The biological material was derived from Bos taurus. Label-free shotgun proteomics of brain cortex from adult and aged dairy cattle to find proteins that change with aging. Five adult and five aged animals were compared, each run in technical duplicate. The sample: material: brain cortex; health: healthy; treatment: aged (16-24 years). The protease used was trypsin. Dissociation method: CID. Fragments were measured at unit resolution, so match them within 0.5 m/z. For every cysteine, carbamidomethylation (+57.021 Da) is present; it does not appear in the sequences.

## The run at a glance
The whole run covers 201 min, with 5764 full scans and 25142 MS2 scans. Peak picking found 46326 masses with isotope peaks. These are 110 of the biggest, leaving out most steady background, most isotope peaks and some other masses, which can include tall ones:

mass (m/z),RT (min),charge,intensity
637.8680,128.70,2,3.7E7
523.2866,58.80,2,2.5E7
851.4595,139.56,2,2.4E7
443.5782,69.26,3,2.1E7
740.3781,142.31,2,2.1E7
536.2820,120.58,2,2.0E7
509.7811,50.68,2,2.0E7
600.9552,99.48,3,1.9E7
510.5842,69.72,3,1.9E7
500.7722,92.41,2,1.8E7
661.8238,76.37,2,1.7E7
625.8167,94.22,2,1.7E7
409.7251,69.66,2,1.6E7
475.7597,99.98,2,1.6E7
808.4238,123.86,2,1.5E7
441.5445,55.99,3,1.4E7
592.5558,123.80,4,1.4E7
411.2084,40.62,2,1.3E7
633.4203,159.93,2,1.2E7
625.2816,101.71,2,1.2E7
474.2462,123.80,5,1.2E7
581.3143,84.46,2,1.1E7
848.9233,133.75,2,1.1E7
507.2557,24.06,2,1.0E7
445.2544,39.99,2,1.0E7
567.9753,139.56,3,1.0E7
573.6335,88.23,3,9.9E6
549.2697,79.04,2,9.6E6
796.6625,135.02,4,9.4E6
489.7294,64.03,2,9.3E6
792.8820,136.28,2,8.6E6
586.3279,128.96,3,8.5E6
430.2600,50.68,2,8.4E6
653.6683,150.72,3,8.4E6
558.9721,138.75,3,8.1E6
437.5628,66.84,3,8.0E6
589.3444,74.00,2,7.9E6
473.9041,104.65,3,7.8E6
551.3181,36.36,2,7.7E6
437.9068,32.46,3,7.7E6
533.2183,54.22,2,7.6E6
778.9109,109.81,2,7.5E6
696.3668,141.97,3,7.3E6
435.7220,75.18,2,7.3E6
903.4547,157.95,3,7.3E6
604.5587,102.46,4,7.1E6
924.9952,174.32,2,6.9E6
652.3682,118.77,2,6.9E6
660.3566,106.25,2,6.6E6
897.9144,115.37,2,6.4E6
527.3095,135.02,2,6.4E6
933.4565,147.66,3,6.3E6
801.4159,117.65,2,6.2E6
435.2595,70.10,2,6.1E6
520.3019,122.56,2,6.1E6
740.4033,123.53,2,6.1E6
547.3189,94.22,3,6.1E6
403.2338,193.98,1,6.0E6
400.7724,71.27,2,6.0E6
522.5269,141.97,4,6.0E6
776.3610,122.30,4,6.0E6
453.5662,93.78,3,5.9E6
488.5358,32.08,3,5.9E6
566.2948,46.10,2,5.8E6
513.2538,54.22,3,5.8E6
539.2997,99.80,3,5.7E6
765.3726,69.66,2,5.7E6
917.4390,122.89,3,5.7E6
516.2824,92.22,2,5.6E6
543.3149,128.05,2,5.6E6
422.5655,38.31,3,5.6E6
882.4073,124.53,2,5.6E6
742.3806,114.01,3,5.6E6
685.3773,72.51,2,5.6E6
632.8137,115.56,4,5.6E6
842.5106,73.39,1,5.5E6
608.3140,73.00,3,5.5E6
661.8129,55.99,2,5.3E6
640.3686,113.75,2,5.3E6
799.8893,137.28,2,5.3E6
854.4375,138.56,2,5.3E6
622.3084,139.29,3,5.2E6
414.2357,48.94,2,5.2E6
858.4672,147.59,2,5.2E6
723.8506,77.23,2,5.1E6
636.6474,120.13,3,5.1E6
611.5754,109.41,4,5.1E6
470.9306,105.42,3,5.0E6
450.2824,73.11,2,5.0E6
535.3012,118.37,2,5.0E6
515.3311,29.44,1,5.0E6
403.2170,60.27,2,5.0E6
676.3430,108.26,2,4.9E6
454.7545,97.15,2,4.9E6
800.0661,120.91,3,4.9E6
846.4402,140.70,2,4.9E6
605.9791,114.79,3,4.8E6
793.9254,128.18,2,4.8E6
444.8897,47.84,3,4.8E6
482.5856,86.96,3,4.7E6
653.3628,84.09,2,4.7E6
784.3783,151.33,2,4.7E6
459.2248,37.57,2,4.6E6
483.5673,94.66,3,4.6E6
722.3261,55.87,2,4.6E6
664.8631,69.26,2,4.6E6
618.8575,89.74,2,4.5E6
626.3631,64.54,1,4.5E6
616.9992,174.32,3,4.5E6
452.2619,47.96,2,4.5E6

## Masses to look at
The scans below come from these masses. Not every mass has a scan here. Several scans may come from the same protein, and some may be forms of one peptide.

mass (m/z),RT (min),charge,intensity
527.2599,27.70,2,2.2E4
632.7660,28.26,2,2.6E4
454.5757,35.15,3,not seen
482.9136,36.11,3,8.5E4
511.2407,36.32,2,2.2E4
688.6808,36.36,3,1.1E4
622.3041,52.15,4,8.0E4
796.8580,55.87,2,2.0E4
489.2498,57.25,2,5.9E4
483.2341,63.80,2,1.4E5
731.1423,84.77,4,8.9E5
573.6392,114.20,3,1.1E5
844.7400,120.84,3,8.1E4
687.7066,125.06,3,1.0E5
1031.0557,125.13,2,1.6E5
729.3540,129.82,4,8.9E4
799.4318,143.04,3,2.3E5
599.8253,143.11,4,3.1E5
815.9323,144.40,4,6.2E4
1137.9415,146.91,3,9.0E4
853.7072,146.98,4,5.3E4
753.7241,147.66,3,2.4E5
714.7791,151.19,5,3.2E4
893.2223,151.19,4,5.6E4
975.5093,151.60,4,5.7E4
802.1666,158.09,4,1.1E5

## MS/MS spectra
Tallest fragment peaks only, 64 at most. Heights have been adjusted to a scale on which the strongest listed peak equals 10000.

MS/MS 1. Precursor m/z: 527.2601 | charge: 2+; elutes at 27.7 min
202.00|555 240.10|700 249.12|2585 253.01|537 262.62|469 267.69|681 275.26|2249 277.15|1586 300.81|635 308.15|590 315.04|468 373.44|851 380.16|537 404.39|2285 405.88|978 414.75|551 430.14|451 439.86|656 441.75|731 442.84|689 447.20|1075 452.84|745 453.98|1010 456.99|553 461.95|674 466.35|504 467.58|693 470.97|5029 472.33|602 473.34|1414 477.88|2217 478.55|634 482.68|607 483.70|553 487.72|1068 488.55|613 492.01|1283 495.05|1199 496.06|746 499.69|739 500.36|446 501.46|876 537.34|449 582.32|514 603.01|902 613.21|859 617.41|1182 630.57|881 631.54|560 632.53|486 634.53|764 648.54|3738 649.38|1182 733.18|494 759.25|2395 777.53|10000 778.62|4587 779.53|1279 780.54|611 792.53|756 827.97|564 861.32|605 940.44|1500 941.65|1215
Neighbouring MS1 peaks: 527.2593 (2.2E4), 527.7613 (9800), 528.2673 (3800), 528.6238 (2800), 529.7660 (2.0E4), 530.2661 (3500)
Matches:
#1 IYEEDEKK - 99%
Source protein: Glyoxalase domain-containing protein 4 (GLOD4, A0AAF6DM94)
Fragment ions: 275.26 -> y2+, 404.39 -> y3+, 648.54 -> y5+, 777.53 -> y6+, 940.44 -> y7+, 470.97 -> y7++, 277.15 -> b2+, 249.12 -> a2+, 649.38 -> y5+ isotope, 778.62 -> y6+ isotope

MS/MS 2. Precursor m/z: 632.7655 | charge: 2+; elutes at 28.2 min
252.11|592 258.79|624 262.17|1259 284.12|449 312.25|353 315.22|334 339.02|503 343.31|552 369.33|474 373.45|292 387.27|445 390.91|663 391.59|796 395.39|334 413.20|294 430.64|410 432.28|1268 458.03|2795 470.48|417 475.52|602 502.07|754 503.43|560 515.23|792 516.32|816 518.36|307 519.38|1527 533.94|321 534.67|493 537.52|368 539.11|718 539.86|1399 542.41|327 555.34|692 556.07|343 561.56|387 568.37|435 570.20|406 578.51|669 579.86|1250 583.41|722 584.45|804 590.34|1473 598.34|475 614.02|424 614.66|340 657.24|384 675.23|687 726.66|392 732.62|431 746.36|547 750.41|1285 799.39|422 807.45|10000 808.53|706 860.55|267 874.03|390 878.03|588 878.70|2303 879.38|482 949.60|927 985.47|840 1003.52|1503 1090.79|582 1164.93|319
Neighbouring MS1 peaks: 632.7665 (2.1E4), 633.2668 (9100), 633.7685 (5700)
Matches:
#1 GEEAAGCAQESR - 99%
Source protein: CaM kinase-like vesicle-associated protein (CAMKV, A0AAA9S4P9)
Fragment ions: 262.17 -> y2+, 519.38 -> y4+, 590.34 -> y5+, 750.41 -> y6+, 807.45 -> y7+, 878.70 -> y8+, 949.60 -> y9+, 539.86 -> y10++, 387.27 -> b4+, 458.03 -> b5+, 515.23 -> b6+, 675.23 -> b7+, 746.36 -> b8+, 1003.52 -> b10+, 860.55 -> y8-H2O+, 369.33 -> b4-H2O+, 657.24 -> b7-H2O+, 985.47 -> b10-H2O+, 808.53 -> y7+ isotope

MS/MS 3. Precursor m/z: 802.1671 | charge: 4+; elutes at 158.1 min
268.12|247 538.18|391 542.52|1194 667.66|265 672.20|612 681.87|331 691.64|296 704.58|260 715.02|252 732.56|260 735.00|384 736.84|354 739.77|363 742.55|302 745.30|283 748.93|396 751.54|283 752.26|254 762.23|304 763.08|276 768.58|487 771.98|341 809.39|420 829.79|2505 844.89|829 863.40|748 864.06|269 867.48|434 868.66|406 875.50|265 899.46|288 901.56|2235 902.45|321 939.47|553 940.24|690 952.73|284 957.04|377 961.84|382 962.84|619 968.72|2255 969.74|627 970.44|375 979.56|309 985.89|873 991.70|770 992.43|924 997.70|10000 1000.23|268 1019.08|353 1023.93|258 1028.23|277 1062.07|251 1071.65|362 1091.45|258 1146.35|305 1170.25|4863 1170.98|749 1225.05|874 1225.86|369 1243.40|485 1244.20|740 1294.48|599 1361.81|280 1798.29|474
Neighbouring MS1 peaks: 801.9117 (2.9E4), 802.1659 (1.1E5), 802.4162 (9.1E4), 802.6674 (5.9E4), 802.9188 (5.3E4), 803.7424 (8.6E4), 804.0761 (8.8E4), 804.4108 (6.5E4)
Matches:
#1 SQSSNDTFPTAMHIAAAIEVHEVLLPGLQ(deam)K - 20%
#2 SQSSNDTFPTAMHIAAAIEVHEVLLPGLQK isolated at M+1 - 5%
Source protein: Fumarate hydratase, mitochondrial (FH, Q148D3), if the peptide is right
Fragment ions under the best match: 997.70 -> y9+, 681.87 -> y12++, 809.39 -> y15++, 844.89 -> y16++, 901.56 -> y17++, 1170.25 -> y22++, 829.79 -> y23+++, 1294.48 -> y24++, 968.72 -> y27+++, 867.48 -> b8+, 751.54 -> y7-H2O+, 979.56 -> y9-H2O+

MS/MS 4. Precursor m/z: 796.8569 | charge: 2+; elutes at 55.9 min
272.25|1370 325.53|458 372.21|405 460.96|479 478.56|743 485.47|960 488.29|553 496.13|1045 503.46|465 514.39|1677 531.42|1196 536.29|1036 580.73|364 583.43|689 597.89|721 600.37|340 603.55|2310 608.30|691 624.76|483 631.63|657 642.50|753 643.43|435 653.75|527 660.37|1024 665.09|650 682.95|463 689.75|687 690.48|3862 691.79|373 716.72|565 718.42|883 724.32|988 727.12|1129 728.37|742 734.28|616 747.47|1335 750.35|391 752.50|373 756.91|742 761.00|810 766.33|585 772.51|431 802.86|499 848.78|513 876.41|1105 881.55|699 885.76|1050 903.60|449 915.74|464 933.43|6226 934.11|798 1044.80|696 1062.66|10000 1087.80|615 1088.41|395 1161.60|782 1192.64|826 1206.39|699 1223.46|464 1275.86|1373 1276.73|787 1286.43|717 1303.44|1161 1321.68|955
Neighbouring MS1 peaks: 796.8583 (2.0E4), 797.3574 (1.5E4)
Matches:
#1 TSENVEGSVSDSEPR - 99%
Source protein: Reticulon (RTN3, A0AAA9SSQ7)
Fragment ions: 272.25 -> y2+, 488.29 -> y4+, 603.55 -> y5+, 690.48 -> y6+, 876.41 -> y8+, 933.43 -> y9+, 1062.66 -> y10+, 1161.60 -> y11+, 1275.86 -> y12+, 531.42 -> b5+, 660.37 -> b6+, 903.60 -> b9+, 1192.64 -> b12+, 1321.68 -> b13+, 772.51 -> y7-NH3+, 514.39 -> b5-NH3+, 642.50 -> b6-H2O+, 503.46 -> a5+, 1276.73 -> y12+ isotope

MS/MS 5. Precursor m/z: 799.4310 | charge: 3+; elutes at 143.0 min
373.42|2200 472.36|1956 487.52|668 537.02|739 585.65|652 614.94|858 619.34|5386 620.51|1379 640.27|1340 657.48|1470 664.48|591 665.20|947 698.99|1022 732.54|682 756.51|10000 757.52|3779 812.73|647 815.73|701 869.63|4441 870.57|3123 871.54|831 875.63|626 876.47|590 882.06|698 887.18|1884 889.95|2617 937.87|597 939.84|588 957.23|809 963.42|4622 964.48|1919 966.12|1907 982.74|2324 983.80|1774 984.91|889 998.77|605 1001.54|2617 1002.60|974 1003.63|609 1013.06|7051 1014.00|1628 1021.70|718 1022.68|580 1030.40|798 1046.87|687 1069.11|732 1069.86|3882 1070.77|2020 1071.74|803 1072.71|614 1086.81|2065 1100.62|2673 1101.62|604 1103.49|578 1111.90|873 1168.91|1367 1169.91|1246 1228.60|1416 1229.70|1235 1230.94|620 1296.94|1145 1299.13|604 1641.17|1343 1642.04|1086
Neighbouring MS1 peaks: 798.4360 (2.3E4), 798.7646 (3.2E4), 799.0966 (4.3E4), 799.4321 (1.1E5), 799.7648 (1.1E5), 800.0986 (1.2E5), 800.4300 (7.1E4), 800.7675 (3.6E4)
Matches:
#1 LREEEGTWVQVSLLHFVPTR - 99%
Source protein: Myelin associated glycoprotein (MAG, A0AAA9TU91)
Fragment ions: 373.42 -> y3+, 472.36 -> y4+, 619.34 -> y5+, 756.51 -> y6+, 869.63 -> y7+, 982.74 -> y8+, 1069.86 -> y9+, 1168.91 -> y10+, 1296.94 -> y11+, 657.48 -> b5+, 815.73 -> b7+, 1001.54 -> b8+, 1100.62 -> b9+, 1228.60 -> b10+, 614.94 -> b10++, 664.48 -> b11++, 1641.17 -> b14+, 889.95 -> b15++, 963.42 -> b16++, 1111.90 -> b19++, 640.27 -> y11-H2O++ or b5-NH3+, 620.51 -> y5+ isotope, 757.52 -> y6+ isotope, 983.80 -> y8+ isotope, 1002.60 -> b8+ isotope, 1070.77 -> y9+ isotope, 1101.62 -> b9+ isotope, 1169.91 -> y10+ isotope, 1229.70 -> b10+ isotope, 1642.04 -> b14+ isotope

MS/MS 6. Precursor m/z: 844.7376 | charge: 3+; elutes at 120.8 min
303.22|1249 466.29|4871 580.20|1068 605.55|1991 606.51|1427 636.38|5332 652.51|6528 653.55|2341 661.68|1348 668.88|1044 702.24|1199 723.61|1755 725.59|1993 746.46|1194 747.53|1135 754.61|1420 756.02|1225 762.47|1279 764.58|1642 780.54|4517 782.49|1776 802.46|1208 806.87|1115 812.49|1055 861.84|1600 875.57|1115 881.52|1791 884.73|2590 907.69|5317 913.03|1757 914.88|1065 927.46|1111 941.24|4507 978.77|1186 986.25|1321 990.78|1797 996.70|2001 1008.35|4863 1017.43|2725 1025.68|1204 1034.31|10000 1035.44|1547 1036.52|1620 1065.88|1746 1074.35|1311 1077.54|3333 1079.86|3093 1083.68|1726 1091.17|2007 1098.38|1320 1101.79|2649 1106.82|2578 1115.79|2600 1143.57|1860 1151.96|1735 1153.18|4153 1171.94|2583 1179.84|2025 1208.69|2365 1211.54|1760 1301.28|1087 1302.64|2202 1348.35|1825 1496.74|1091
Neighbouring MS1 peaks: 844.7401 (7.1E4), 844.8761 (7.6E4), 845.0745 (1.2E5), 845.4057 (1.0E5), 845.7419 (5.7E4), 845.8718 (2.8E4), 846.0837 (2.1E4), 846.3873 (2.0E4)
Matches:
#1 TIHQEDELIEIQSDTGAWYQR - 99%
Source protein: Synaptic vesicle glycoprotein 2A (SV2A, Q29397)
Fragment ions: 303.22 -> y2+, 466.29 -> y3+, 652.51 -> y4+, 723.61 -> y5+, 780.54 -> y6+, 881.52 -> y7+, 996.70 -> y8+, 1083.68 -> y9+, 1211.54 -> y10+, 1091.17 -> y18++, 1079.86 -> b9+, 1208.69 -> b10+, 661.68 -> b11++, 725.59 -> b12++, 941.24 -> b17++, 1034.31 -> b18++, 1115.79 -> b19++, 1179.84 -> b20++, 762.47 -> y6-H2O+, 1106.82 -> b19-H2O++, 653.55 -> y4+ isotope

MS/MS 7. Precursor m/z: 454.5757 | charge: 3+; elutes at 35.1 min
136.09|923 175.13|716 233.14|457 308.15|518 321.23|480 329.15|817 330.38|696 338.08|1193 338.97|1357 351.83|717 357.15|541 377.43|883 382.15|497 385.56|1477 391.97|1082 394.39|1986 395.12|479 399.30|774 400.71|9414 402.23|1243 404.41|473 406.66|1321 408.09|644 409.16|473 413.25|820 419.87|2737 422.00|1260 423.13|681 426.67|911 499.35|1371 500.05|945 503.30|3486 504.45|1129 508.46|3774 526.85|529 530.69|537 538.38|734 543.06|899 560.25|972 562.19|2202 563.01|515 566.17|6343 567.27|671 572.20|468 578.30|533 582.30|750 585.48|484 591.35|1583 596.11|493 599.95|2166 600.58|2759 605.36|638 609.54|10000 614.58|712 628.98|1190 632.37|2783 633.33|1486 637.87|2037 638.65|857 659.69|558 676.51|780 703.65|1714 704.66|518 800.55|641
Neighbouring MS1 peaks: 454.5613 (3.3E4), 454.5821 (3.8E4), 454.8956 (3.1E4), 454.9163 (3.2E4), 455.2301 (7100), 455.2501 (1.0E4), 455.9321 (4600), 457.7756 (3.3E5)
Matches:
#1 YPELPSLSTAAGR - 40%
#2 SLRCWSRQLR - 5%
Source protein: Coiled-coil domain-containing protein 25 (CCDC25, A0A452DI54), if the peptide is right
Fragment ions under the best match: 175.13 -> y1+, 562.19 -> y6+, 338.08 -> y7++, 599.95 -> y12++, 503.30 -> b4+, 800.55 -> b7+, 400.71 -> b7++, 566.17 -> b11++, 357.15 -> y4-NH3+, 582.30 -> b5-H2O+, 391.97 -> b7-H2O++, 233.14 -> a2+, 136.09 -> Y immonium, 504.45 -> b4+ isotope, 563.01 -> y6+ isotope

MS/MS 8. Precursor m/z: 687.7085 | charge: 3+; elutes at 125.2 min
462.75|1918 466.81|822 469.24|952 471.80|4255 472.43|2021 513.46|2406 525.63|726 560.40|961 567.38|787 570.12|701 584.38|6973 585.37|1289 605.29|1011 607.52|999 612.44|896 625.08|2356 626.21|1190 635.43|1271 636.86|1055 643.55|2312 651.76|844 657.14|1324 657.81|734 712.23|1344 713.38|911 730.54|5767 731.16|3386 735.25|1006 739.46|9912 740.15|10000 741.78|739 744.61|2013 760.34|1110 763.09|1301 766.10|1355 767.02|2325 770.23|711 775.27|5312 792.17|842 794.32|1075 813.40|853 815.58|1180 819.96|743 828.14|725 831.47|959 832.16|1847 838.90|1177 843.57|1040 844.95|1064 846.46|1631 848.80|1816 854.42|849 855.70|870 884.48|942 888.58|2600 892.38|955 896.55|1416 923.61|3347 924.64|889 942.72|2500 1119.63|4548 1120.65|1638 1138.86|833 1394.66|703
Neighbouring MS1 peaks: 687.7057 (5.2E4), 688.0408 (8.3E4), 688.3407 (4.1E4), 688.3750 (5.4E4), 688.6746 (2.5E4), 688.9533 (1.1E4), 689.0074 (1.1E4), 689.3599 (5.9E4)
Matches:
#1 GIVN(deam)GAAPELPVPTSGPLAGSR - 85%
Source protein: V-type proton ATPase subunit B, brain isoform (ATP6V1B2, P31408)
Fragment ions: 744.61 -> y8+, 942.72 -> y10+, 471.80 -> y10++, 1138.86 -> y12+, 570.12 -> y12++, 739.46 -> y15++, 775.27 -> y16++, 896.55 -> y19++, 513.46 -> b6+, 584.38 -> b7+, 923.61 -> b10+, 1119.63 -> b12+, 560.40 -> b12++, 730.54 -> y15-H2O++, 567.38 -> b7-NH3+, 585.37 -> b7+ isotope, 924.64 -> b10+ isotope, 1120.65 -> b12+ isotope

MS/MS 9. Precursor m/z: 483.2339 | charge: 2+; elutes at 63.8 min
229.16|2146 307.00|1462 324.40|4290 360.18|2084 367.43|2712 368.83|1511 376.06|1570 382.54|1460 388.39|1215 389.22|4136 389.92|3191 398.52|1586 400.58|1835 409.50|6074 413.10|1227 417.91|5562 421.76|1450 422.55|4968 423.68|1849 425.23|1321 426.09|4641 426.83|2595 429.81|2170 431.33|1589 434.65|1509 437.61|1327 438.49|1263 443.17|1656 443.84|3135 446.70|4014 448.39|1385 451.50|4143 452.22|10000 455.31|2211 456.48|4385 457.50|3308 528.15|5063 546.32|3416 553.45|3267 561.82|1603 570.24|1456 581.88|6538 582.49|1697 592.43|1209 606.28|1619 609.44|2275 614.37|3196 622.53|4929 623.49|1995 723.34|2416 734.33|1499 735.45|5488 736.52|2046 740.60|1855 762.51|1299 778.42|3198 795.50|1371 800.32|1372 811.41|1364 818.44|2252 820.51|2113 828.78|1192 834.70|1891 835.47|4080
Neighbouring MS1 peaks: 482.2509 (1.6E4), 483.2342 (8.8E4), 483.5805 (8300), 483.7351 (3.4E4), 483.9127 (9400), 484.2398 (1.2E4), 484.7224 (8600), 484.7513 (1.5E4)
Matches: none found

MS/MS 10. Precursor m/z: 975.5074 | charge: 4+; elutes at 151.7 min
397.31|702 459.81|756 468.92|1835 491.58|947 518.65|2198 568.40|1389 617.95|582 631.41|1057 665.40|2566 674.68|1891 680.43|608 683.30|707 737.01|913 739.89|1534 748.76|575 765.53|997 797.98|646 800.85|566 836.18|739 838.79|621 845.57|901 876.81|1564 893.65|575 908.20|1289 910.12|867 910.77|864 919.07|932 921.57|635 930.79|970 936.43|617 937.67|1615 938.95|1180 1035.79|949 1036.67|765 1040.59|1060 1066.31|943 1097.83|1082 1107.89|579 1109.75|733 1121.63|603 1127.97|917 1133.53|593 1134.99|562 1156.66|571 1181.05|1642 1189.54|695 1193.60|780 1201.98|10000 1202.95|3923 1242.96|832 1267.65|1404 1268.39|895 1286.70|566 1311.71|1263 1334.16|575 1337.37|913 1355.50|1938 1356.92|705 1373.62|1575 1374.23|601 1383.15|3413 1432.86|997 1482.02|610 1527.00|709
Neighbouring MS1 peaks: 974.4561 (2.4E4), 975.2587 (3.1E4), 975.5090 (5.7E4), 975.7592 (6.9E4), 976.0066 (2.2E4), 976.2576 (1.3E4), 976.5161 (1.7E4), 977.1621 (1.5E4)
Matches:
#1 DGRDHIIEVVGSSMPLIGDHQ(deam)DEDKQLIVELVVNK - 30%
#2 DGRDHIIEVVGSSMPLIGDHQDEDKQLIVELVVN(deam)K - 25%
#3 DGRDHIIEVVGSSMPLIGDHQDEDKQ(deam)LIVELVVNK - 25%
Source protein: Synapsin-1 (SYN1, P17599) (or a close relative), if the peptide is right
Fragment ions under the best match: 1527.00 -> y13+, 1040.59 -> y18++, 1201.98 -> y21++, 1267.65 -> y22++, 1383.15 -> y25++, 1432.86 -> y26++, 936.43 -> b8+, 468.92 -> b8++, 518.65 -> b9++, 748.76 -> b14++, 910.77 -> b17++, 938.95 -> b18++, 1373.62 -> b25++, 1374.23 -> y25-H2O++

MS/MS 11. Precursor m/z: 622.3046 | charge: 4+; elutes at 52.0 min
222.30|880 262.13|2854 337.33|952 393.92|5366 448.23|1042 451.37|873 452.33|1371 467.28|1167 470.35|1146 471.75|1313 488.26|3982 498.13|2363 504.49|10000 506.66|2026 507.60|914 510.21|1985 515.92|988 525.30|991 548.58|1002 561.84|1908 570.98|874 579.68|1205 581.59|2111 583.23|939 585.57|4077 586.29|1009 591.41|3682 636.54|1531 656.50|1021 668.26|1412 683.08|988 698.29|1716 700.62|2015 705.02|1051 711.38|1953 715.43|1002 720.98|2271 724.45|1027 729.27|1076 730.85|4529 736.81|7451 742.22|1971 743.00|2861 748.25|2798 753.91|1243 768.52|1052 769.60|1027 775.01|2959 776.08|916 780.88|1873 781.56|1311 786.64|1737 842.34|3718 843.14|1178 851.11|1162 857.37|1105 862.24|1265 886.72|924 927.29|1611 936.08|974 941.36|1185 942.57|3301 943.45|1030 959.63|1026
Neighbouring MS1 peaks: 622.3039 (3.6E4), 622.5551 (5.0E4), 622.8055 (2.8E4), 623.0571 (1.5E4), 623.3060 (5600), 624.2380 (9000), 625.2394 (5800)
Matches:
#1 EVEKNDEDQKIEQDGIKPEDK - 85%
Source protein: Neuromodulin (GAP43, P06836) (or a close relative)
Fragment ions: 262.13 -> y2+, 488.26 -> y4+, 393.92 -> y7++, 636.54 -> y11++, 700.62 -> y12++, 886.72 -> y15++, 591.41 -> y15+++, 715.43 -> b6+, 851.11 -> b14++, 936.08 -> b16++, 711.38 -> y6-H2O+, 698.29 -> b6-NH3+, 941.36 -> b8-H2O+, 729.27 -> y6+ or b12++, 786.64 -> y7+ or y20+++

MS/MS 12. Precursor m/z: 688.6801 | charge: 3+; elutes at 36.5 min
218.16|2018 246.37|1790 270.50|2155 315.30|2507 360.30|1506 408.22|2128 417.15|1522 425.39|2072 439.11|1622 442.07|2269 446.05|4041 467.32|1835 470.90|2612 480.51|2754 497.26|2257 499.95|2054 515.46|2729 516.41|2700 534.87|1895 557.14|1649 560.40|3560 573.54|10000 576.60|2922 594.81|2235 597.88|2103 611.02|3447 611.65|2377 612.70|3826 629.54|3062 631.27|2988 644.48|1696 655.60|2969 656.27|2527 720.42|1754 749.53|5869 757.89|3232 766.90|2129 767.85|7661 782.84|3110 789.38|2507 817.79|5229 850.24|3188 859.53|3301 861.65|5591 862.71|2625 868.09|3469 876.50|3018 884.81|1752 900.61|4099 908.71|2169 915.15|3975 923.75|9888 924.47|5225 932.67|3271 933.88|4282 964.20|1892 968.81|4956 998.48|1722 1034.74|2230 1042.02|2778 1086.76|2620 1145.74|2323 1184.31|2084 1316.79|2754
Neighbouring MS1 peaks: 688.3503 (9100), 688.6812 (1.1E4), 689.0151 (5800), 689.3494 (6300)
Matches:
#1 KAETTPSGQEGTSSAGKVEAK isolated at M+1 - 60%
#2 KAETTPSGQ(deam)EGTSSAGKVEAK - 20%
Source protein: G protein regulated inducer of neurite outgrowth 1 (GPRIN1, F1N748), if the peptide is right
Fragment ions under the best match: 218.16 -> y2+, 446.05 -> y4+, 631.27 -> y6+, 789.38 -> y8+, 876.50 -> y9+, 766.90 -> y16++, 817.79 -> y17++, 868.09 -> y18++, 932.67 -> y19++, 900.61 -> b9+, 515.46 -> b10++, 923.75 -> b19++, 534.87 -> b11-H2O++

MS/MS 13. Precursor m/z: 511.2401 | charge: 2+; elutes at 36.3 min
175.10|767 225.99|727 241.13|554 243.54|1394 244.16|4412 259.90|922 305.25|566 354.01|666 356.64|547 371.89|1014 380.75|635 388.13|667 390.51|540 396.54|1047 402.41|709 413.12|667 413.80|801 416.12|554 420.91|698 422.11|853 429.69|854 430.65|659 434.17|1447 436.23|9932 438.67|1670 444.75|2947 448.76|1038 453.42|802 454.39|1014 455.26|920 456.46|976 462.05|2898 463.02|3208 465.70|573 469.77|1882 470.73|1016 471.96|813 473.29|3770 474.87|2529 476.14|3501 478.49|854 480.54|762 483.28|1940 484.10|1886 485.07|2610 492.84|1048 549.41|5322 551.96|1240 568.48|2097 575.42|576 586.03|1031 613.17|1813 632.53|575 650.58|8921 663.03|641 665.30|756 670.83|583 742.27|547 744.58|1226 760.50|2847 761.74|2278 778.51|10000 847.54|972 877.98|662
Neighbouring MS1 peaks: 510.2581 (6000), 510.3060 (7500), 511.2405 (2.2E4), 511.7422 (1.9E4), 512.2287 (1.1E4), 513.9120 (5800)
Matches:
#1 DQQTLCTR - 99%
Source protein: Dickkopf-related protein 3 (DKK3, F6PSM0)
Fragment ions: 175.10 -> y1+, 436.23 -> y3+, 549.41 -> y4+, 650.58 -> y5+, 778.51 -> y6+, 244.16 -> b2+, 473.29 -> b4+, 847.54 -> b7+, 632.53 -> y5-H2O+, 760.50 -> y6-H2O+

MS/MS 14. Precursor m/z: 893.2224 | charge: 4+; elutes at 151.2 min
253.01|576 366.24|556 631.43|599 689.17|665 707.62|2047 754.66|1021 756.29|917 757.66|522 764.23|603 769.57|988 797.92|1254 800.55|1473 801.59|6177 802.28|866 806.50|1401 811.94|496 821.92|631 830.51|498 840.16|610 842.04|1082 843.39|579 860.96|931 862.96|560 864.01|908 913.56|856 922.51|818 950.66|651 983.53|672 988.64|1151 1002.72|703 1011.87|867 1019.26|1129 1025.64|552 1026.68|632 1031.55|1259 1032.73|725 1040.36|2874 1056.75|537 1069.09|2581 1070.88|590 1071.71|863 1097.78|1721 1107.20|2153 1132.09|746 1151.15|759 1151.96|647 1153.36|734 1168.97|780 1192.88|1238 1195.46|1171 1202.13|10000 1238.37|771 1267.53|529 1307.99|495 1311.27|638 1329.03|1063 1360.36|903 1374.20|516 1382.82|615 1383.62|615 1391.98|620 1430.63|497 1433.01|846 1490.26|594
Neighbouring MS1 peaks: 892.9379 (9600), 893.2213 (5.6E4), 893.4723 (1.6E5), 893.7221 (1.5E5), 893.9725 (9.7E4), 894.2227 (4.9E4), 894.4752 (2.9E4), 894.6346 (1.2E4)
Matches:
#1 DHIIEVVGSSMPLIGDHQDEDKQLIVELVVNK - 99%
Source protein: Synapsin-1 (SYN1, P17599) (or a close relative)
Fragment ions: 800.55 -> y7+, 913.56 -> y8+, 1026.68 -> y9+, 764.23 -> y13++, 1011.87 -> y17++, 1040.36 -> y18++, 1153.36 -> y20++, 769.57 -> y20+++, 1202.13 -> y21++, 801.59 -> y21+++, 1267.53 -> y22++, 1382.82 -> y25++, 988.64 -> y27+++, 1069.09 -> y29+++, 253.01 -> b2+, 366.24 -> b3+, 707.62 -> b6+, 806.50 -> b7+, 950.66 -> b9+, 1329.03 -> b24++, 1002.72 -> y17-H2O++, 1192.88 -> y21-H2O++, 922.51 -> y25+++ or a9+

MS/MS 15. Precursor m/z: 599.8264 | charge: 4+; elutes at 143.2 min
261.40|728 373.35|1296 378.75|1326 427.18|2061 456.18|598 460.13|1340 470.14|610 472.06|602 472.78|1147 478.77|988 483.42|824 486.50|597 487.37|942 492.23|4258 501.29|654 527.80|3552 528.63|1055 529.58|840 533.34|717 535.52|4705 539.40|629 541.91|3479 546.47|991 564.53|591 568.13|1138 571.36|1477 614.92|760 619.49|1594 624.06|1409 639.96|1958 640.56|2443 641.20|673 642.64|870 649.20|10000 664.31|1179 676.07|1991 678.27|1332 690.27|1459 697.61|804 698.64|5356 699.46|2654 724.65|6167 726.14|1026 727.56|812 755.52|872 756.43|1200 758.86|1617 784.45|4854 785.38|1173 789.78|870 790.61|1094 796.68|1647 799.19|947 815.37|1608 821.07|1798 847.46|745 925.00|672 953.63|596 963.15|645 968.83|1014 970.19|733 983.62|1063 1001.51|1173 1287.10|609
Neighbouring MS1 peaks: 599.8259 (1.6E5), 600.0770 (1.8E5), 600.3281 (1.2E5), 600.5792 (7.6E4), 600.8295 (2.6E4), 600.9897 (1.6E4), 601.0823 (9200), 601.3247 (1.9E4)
The same neutral mass as scan 5, in a different charge state and at about the same time. The peaks in common include scan 5's b7+, b8+, b10++, b11++, b16++, y3+, y5+ and y6+.
Matches:
#1 LREEEGTWVQVSLLHFVPTR - 99%
Source protein: Myelin associated glycoprotein (MAG, A0AAA9TU91)
Fragment ions: 373.35 -> y3+, 619.49 -> y5+, 756.43 -> y6+, 378.75 -> y6++, 535.52 -> y9++, 649.20 -> y11++, 698.64 -> y12++, 624.06 -> y16+++, 815.37 -> b7+, 1001.51 -> b8+, 501.29 -> b8++, 614.92 -> b10++, 664.31 -> b11++, 821.07 -> b14++, 963.15 -> b16++, 642.64 -> b16+++, 983.62 -> b8-H2O+, 755.52 -> b13-H2O++, 492.23 -> y8++ or b8-H2O++

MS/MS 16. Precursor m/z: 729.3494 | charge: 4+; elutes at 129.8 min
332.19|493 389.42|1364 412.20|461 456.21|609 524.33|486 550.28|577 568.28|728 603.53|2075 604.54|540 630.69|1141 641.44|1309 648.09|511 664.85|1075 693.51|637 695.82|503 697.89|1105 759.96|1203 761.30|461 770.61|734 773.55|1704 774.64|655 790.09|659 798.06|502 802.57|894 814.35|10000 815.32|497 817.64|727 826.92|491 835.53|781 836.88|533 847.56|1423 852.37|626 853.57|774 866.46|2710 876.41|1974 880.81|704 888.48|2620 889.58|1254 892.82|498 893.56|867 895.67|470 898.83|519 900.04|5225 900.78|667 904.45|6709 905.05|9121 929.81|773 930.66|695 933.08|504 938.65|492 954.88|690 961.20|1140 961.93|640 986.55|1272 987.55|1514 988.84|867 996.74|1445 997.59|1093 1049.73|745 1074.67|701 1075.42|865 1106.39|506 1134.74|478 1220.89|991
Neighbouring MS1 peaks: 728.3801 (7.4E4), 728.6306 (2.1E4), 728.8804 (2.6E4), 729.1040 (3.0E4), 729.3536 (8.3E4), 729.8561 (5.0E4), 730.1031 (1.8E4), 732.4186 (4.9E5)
Matches:
#1 TTDGVYEGVAIGGDRYPGSTFMDHVLR isolated at M+1 - 45%
#2 TTDGVYEGVAIGGDR(cit)YPGSTFMDHVLR - 20%
Source protein: ATP-citrate synthase (ACLY, Q32PF2), if the peptide is right
Fragment ions under the best match: 524.33 -> y4+, 630.69 -> y11++, 790.09 -> y13++, 847.56 -> y14++, 603.53 -> y16+++, 961.20 -> y17++, 996.74 -> y18++, 664.85 -> y18+++, 697.89 -> y19+++, 1074.67 -> y20++, 759.96 -> y21+++, 1220.89 -> y22++, 814.35 -> y22+++, 866.46 -> y24+++, 1106.39 -> b11+, 987.55 -> y18-H2O++, 456.21 -> b5-H2O+

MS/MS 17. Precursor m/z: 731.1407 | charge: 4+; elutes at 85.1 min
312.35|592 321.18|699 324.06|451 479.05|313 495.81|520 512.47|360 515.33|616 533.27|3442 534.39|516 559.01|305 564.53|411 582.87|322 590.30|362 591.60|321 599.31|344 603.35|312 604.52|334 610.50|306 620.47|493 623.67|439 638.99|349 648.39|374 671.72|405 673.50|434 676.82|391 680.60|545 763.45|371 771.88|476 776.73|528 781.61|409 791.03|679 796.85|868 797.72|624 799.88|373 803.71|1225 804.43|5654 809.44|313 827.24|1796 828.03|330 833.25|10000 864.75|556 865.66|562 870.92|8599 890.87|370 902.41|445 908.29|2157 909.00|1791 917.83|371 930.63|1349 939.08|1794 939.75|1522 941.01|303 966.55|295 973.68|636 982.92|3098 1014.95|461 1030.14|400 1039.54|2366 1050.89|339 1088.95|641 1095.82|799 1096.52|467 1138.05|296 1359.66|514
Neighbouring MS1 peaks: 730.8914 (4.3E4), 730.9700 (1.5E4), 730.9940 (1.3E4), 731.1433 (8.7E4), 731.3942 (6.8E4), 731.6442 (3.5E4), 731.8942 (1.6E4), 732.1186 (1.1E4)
Matches:
#1 TPILSPQRPLTTQQPQSGTLKDPDSSK isolated at M+1 - 45%
#2 TPILSPQ(deam)RPLTTQQPQSGTLKDPDSSK - 25%
#3 TPILSPQRPLTTQQ(deam)PQSGTLKDPDSSK - 5%
#4 TPILSPQRPLTTQ(deam)QPQSGTLKDPDSSK - 5%
Source protein: Synapsin-2 (SYN2, A0AAA9SUQ0), if the peptide is right
Fragment ions under the best match: 321.18 -> y3+, 533.27 -> y5+, 648.39 -> y6+, 1359.66 -> y13+, 680.60 -> y13++, 803.71 -> y22+++, 833.25 -> y23+++, 870.92 -> y24+++, 908.29 -> y25+++, 312.35 -> b3+, 512.47 -> b5+, 781.61 -> b14++, 796.85 -> b22+++, 827.24 -> y23-NH3+++ or y23-H2O+++, 534.39 -> y5+ isotope

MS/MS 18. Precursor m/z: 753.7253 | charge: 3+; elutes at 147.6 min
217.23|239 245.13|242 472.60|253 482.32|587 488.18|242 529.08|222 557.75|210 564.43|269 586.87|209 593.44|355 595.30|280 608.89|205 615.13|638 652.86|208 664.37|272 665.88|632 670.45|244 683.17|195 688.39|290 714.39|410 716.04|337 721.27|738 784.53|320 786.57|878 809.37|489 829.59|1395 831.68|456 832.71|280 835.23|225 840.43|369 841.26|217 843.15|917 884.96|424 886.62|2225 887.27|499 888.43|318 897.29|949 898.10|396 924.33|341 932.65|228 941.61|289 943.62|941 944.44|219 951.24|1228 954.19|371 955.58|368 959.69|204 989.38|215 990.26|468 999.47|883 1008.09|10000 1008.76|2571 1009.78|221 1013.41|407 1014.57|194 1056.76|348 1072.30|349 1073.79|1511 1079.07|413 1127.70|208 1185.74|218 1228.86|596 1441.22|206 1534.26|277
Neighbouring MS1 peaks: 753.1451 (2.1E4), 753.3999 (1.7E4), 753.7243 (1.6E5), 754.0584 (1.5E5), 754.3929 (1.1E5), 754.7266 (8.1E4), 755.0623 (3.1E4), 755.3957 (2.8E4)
Matches:
#1 LMNESLMLVTALNPHIGYDK - 99%
Source protein: Fumarate hydratase, mitochondrial (FH, Q148D3)
Fragment ions: 482.32 -> y4+, 595.30 -> y5+, 829.59 -> y7+, 943.62 -> y8+, 1056.76 -> y9+, 529.08 -> y9++, 1127.70 -> y10+, 564.43 -> y10++, 1228.86 -> y11+, 615.13 -> y11++, 721.27 -> y13++, 786.57 -> y14++, 843.15 -> y15++, 886.62 -> y16++, 951.24 -> y17++, 1008.09 -> y18++, 1073.79 -> y19++, 688.39 -> b6+, 932.65 -> b8+, 714.39 -> y6-H2O+, 670.45 -> b6-H2O+, 1185.74 -> b11-H2O+, 217.23 -> a2+, 999.47 -> b18++ or y18-H2O++, 944.44 -> y8+ isotope

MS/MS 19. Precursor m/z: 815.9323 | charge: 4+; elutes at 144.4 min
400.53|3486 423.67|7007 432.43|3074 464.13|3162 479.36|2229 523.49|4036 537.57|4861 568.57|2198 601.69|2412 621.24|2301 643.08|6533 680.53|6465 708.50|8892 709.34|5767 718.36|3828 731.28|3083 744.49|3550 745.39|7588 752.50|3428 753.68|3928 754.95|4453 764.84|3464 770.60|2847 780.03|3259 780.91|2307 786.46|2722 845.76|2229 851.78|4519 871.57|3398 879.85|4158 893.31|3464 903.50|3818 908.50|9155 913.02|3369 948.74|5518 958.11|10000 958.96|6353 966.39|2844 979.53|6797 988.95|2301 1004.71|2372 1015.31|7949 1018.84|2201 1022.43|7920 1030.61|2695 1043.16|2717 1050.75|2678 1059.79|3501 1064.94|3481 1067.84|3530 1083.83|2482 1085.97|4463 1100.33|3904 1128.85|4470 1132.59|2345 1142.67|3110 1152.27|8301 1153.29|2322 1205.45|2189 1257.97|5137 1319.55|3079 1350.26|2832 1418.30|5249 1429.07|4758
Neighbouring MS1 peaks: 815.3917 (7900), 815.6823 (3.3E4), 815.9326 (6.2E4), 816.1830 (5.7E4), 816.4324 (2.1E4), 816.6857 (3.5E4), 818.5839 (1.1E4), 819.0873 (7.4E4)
Matches:
#1 LERPVIHIDQ(deam)TGENVLVETLNHELYEAK - 60%
#2 LERPVIHIDQTGEN(deam)VLVETLNHELYEAK - 15%
Source protein: Amine oxidase [flavin-containing] B (MAOB, P56560), if the peptide is right
Fragment ions under the best match: 752.50 -> y6+, 979.53 -> y17++, 1152.27 -> y20++, 708.50 -> b6+, 537.57 -> b9++, 601.69 -> b10++, 745.39 -> b13++, 568.57 -> b15+++, 908.50 -> b16++, 958.11 -> b17++, 1022.43 -> b18++, 753.68 -> b20+++, 1319.55 -> b23++, 479.36 -> b4-NH3+, 845.76 -> b7+ or y22-H2O+++

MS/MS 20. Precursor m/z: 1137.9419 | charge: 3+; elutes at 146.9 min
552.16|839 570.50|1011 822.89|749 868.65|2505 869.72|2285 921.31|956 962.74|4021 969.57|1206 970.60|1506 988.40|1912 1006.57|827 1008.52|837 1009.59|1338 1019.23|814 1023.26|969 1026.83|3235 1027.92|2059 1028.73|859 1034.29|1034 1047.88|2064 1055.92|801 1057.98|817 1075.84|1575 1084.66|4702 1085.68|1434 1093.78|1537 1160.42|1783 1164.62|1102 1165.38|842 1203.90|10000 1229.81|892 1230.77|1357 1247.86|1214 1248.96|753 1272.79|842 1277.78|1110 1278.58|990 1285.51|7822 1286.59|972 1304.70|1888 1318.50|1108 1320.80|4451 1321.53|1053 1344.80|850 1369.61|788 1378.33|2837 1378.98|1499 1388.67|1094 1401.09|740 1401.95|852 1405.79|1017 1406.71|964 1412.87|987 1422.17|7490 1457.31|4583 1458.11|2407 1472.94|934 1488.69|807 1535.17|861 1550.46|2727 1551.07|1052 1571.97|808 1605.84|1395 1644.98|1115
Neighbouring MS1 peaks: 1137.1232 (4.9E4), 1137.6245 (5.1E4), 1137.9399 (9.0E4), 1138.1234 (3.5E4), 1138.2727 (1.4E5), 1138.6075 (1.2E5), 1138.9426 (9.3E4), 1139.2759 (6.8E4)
Matches:
#1 LAGAWASDAYSPQGLRPVVSTEAPPIIFATPTK - 90%
Source protein: Cytochrome c oxidase subunit 7A2-like, mitochondrial (COX7A2L, Q3T061)
Fragment ions: 1084.66 -> y10+, 1472.94 -> y14+, 1571.97 -> y15+, 962.74 -> y18++, 1019.23 -> y19++, 1047.88 -> y20++, 1160.42 -> y22++, 1203.90 -> y23++, 1285.51 -> y24++, 1320.80 -> y25++, 1378.33 -> y26++, 1422.17 -> y27++, 1457.31 -> y28++, 1550.46 -> y29++, 570.50 -> b6+, 1006.57 -> b10+, 1488.69 -> b15+, 1644.98 -> b16+, 822.89 -> b16++, 921.31 -> b18++, 1164.62 -> b23++, 969.57 -> y9-H2O+, 988.40 -> b10-H2O+, 970.60 -> b19++ or y9-NH3+, 1318.50 -> b13+ or b26++, 1085.68 -> y10+ isotope

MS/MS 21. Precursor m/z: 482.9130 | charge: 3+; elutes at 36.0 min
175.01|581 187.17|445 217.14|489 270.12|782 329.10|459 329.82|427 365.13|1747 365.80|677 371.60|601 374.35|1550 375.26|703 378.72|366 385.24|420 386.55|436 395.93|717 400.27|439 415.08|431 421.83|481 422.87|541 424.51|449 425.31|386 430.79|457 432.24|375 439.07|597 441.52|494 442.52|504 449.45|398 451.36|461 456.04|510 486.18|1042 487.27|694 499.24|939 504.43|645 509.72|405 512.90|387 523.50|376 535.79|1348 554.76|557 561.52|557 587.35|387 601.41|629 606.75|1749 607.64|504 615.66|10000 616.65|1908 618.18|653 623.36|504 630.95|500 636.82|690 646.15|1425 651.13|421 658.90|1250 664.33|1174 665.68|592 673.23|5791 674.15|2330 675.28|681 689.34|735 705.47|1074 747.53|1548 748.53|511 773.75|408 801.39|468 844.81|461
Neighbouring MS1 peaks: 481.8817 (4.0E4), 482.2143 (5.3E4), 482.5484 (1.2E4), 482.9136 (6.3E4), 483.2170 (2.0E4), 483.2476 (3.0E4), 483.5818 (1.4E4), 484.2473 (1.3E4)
Matches:
#1 LGGRDSRSGSPMAR - 85%
Source protein: Myelin basic protein (MBP, P02687)
Fragment ions: 175.01 -> y1+, 618.18 -> y6+, 705.47 -> y7+, 499.24 -> b5+, 535.79 -> b11++

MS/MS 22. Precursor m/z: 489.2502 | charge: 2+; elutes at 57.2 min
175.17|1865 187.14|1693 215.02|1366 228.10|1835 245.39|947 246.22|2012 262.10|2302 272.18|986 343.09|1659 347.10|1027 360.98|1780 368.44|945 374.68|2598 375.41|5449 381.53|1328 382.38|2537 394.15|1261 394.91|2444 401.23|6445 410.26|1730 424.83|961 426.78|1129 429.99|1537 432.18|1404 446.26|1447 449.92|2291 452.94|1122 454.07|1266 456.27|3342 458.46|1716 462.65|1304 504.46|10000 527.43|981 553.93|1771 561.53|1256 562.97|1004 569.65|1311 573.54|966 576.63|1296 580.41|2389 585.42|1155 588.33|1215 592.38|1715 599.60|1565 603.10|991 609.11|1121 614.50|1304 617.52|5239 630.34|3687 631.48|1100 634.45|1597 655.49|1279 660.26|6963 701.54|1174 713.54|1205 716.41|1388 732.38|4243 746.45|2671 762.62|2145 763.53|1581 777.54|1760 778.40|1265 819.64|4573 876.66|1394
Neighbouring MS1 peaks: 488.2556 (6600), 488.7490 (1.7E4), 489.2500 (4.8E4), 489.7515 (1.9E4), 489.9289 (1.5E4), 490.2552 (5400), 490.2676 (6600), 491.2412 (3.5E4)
Matches:
#1 TGSDLEISR - 99%
Source protein: Reticulon (RTN3, A0AAA9SSQ7)
Fragment ions: 175.17 -> y1+, 262.10 -> y2+, 375.41 -> y3+, 504.46 -> y4+, 617.52 -> y5+, 732.38 -> y6+, 819.64 -> y7+, 876.66 -> y8+, 246.22 -> b3+, 716.41 -> b7+, 228.10 -> b3-H2O+, 456.27 -> b5-H2O+, 585.42 -> b6-H2O+

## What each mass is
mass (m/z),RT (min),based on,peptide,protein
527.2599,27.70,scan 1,IYEEDEKK,GLOD4
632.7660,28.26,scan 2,GEEAAGCAQESR,CAMKV
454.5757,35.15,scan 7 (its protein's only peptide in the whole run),YPELPSLSTAAGR (only a guess),"CCDC25, if the peptide is right (rests on one peptide)"
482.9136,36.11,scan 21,LGGRDSRSGSPMAR,MBP
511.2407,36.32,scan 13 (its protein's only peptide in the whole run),DQQTLCTR,DKK3 (rests on one peptide)
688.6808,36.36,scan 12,KAETTPSGQEGTSSAGKVEAK isolated at M+1 (uncertain),"GPRIN1, if the peptide is right"
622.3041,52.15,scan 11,EVEKNDEDQKIEQDGIKPEDK,GAP43 (or a close relative)
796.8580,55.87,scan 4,TSENVEGSVSDSEPR,RTN3
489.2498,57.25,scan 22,TGSDLEISR,RTN3
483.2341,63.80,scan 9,unassigned,-
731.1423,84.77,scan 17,TPILSPQRPLTTQQPQSGTLKDPDSSK isolated at M+1 (only a guess),"SYN2, if the peptide is right"
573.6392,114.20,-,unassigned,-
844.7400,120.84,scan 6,TIHQEDELIEIQSDTGAWYQR,SV2A
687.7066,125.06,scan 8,GIVN(deam)GAAPELPVPTSGPLAGSR,ATP6V1B2
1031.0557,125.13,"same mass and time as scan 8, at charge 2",GIVN(deam)GAAPELPVPTSGPLAGSR,ATP6V1B2
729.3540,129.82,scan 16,TTDGVYEGVAIGGDRYPGSTFMDHVLR isolated at M+1 (only a guess),"ACLY, if the peptide is right"
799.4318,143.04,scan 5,LREEEGTWVQVSLLHFVPTR,MAG
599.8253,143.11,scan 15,LREEEGTWVQVSLLHFVPTR,MAG
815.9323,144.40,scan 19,LERPVIHIDQ(deam)TGENVLVETLNHELYEAK (uncertain),"MAOB, if the peptide is right"
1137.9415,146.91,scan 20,LAGAWASDAYSPQGLRPVVSTEAPPIIFATPTK,COX7A2L
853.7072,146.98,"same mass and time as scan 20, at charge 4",LAGAWASDAYSPQGLRPVVSTEAPPIIFATPTK,COX7A2L
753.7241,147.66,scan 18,LMNESLMLVTALNPHIGYDK,"Fumarate hydratase, mitochondrial (Q148D3)"
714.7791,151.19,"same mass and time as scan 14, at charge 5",DHIIEVVGSSMPLIGDHQDEDKQLIVELVVNK,SYN1 (or a close relative)
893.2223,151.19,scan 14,DHIIEVVGSSMPLIGDHQDEDKQLIVELVVNK,SYN1 (or a close relative)
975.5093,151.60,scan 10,DGRDHIIEVVGSSMPLIGDHQ(deam)DEDKQLIVELVVNK (only a guess),"SYN1 (or a close relative), if the peptide is right"
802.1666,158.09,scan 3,SQSSNDTFPTAMHIAAAIEVHEVLLPGLQ(deam)K (only a guess),"Fumarate hydratase, mitochondrial (Q148D3), if the peptide is right"

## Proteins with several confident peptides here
- Scans 4 and 22: 2 peptides of Reticulon (RTN3, A0AAA9SSQ7). These scans cover residues 546-560 and 795-803 of its 1028 residues.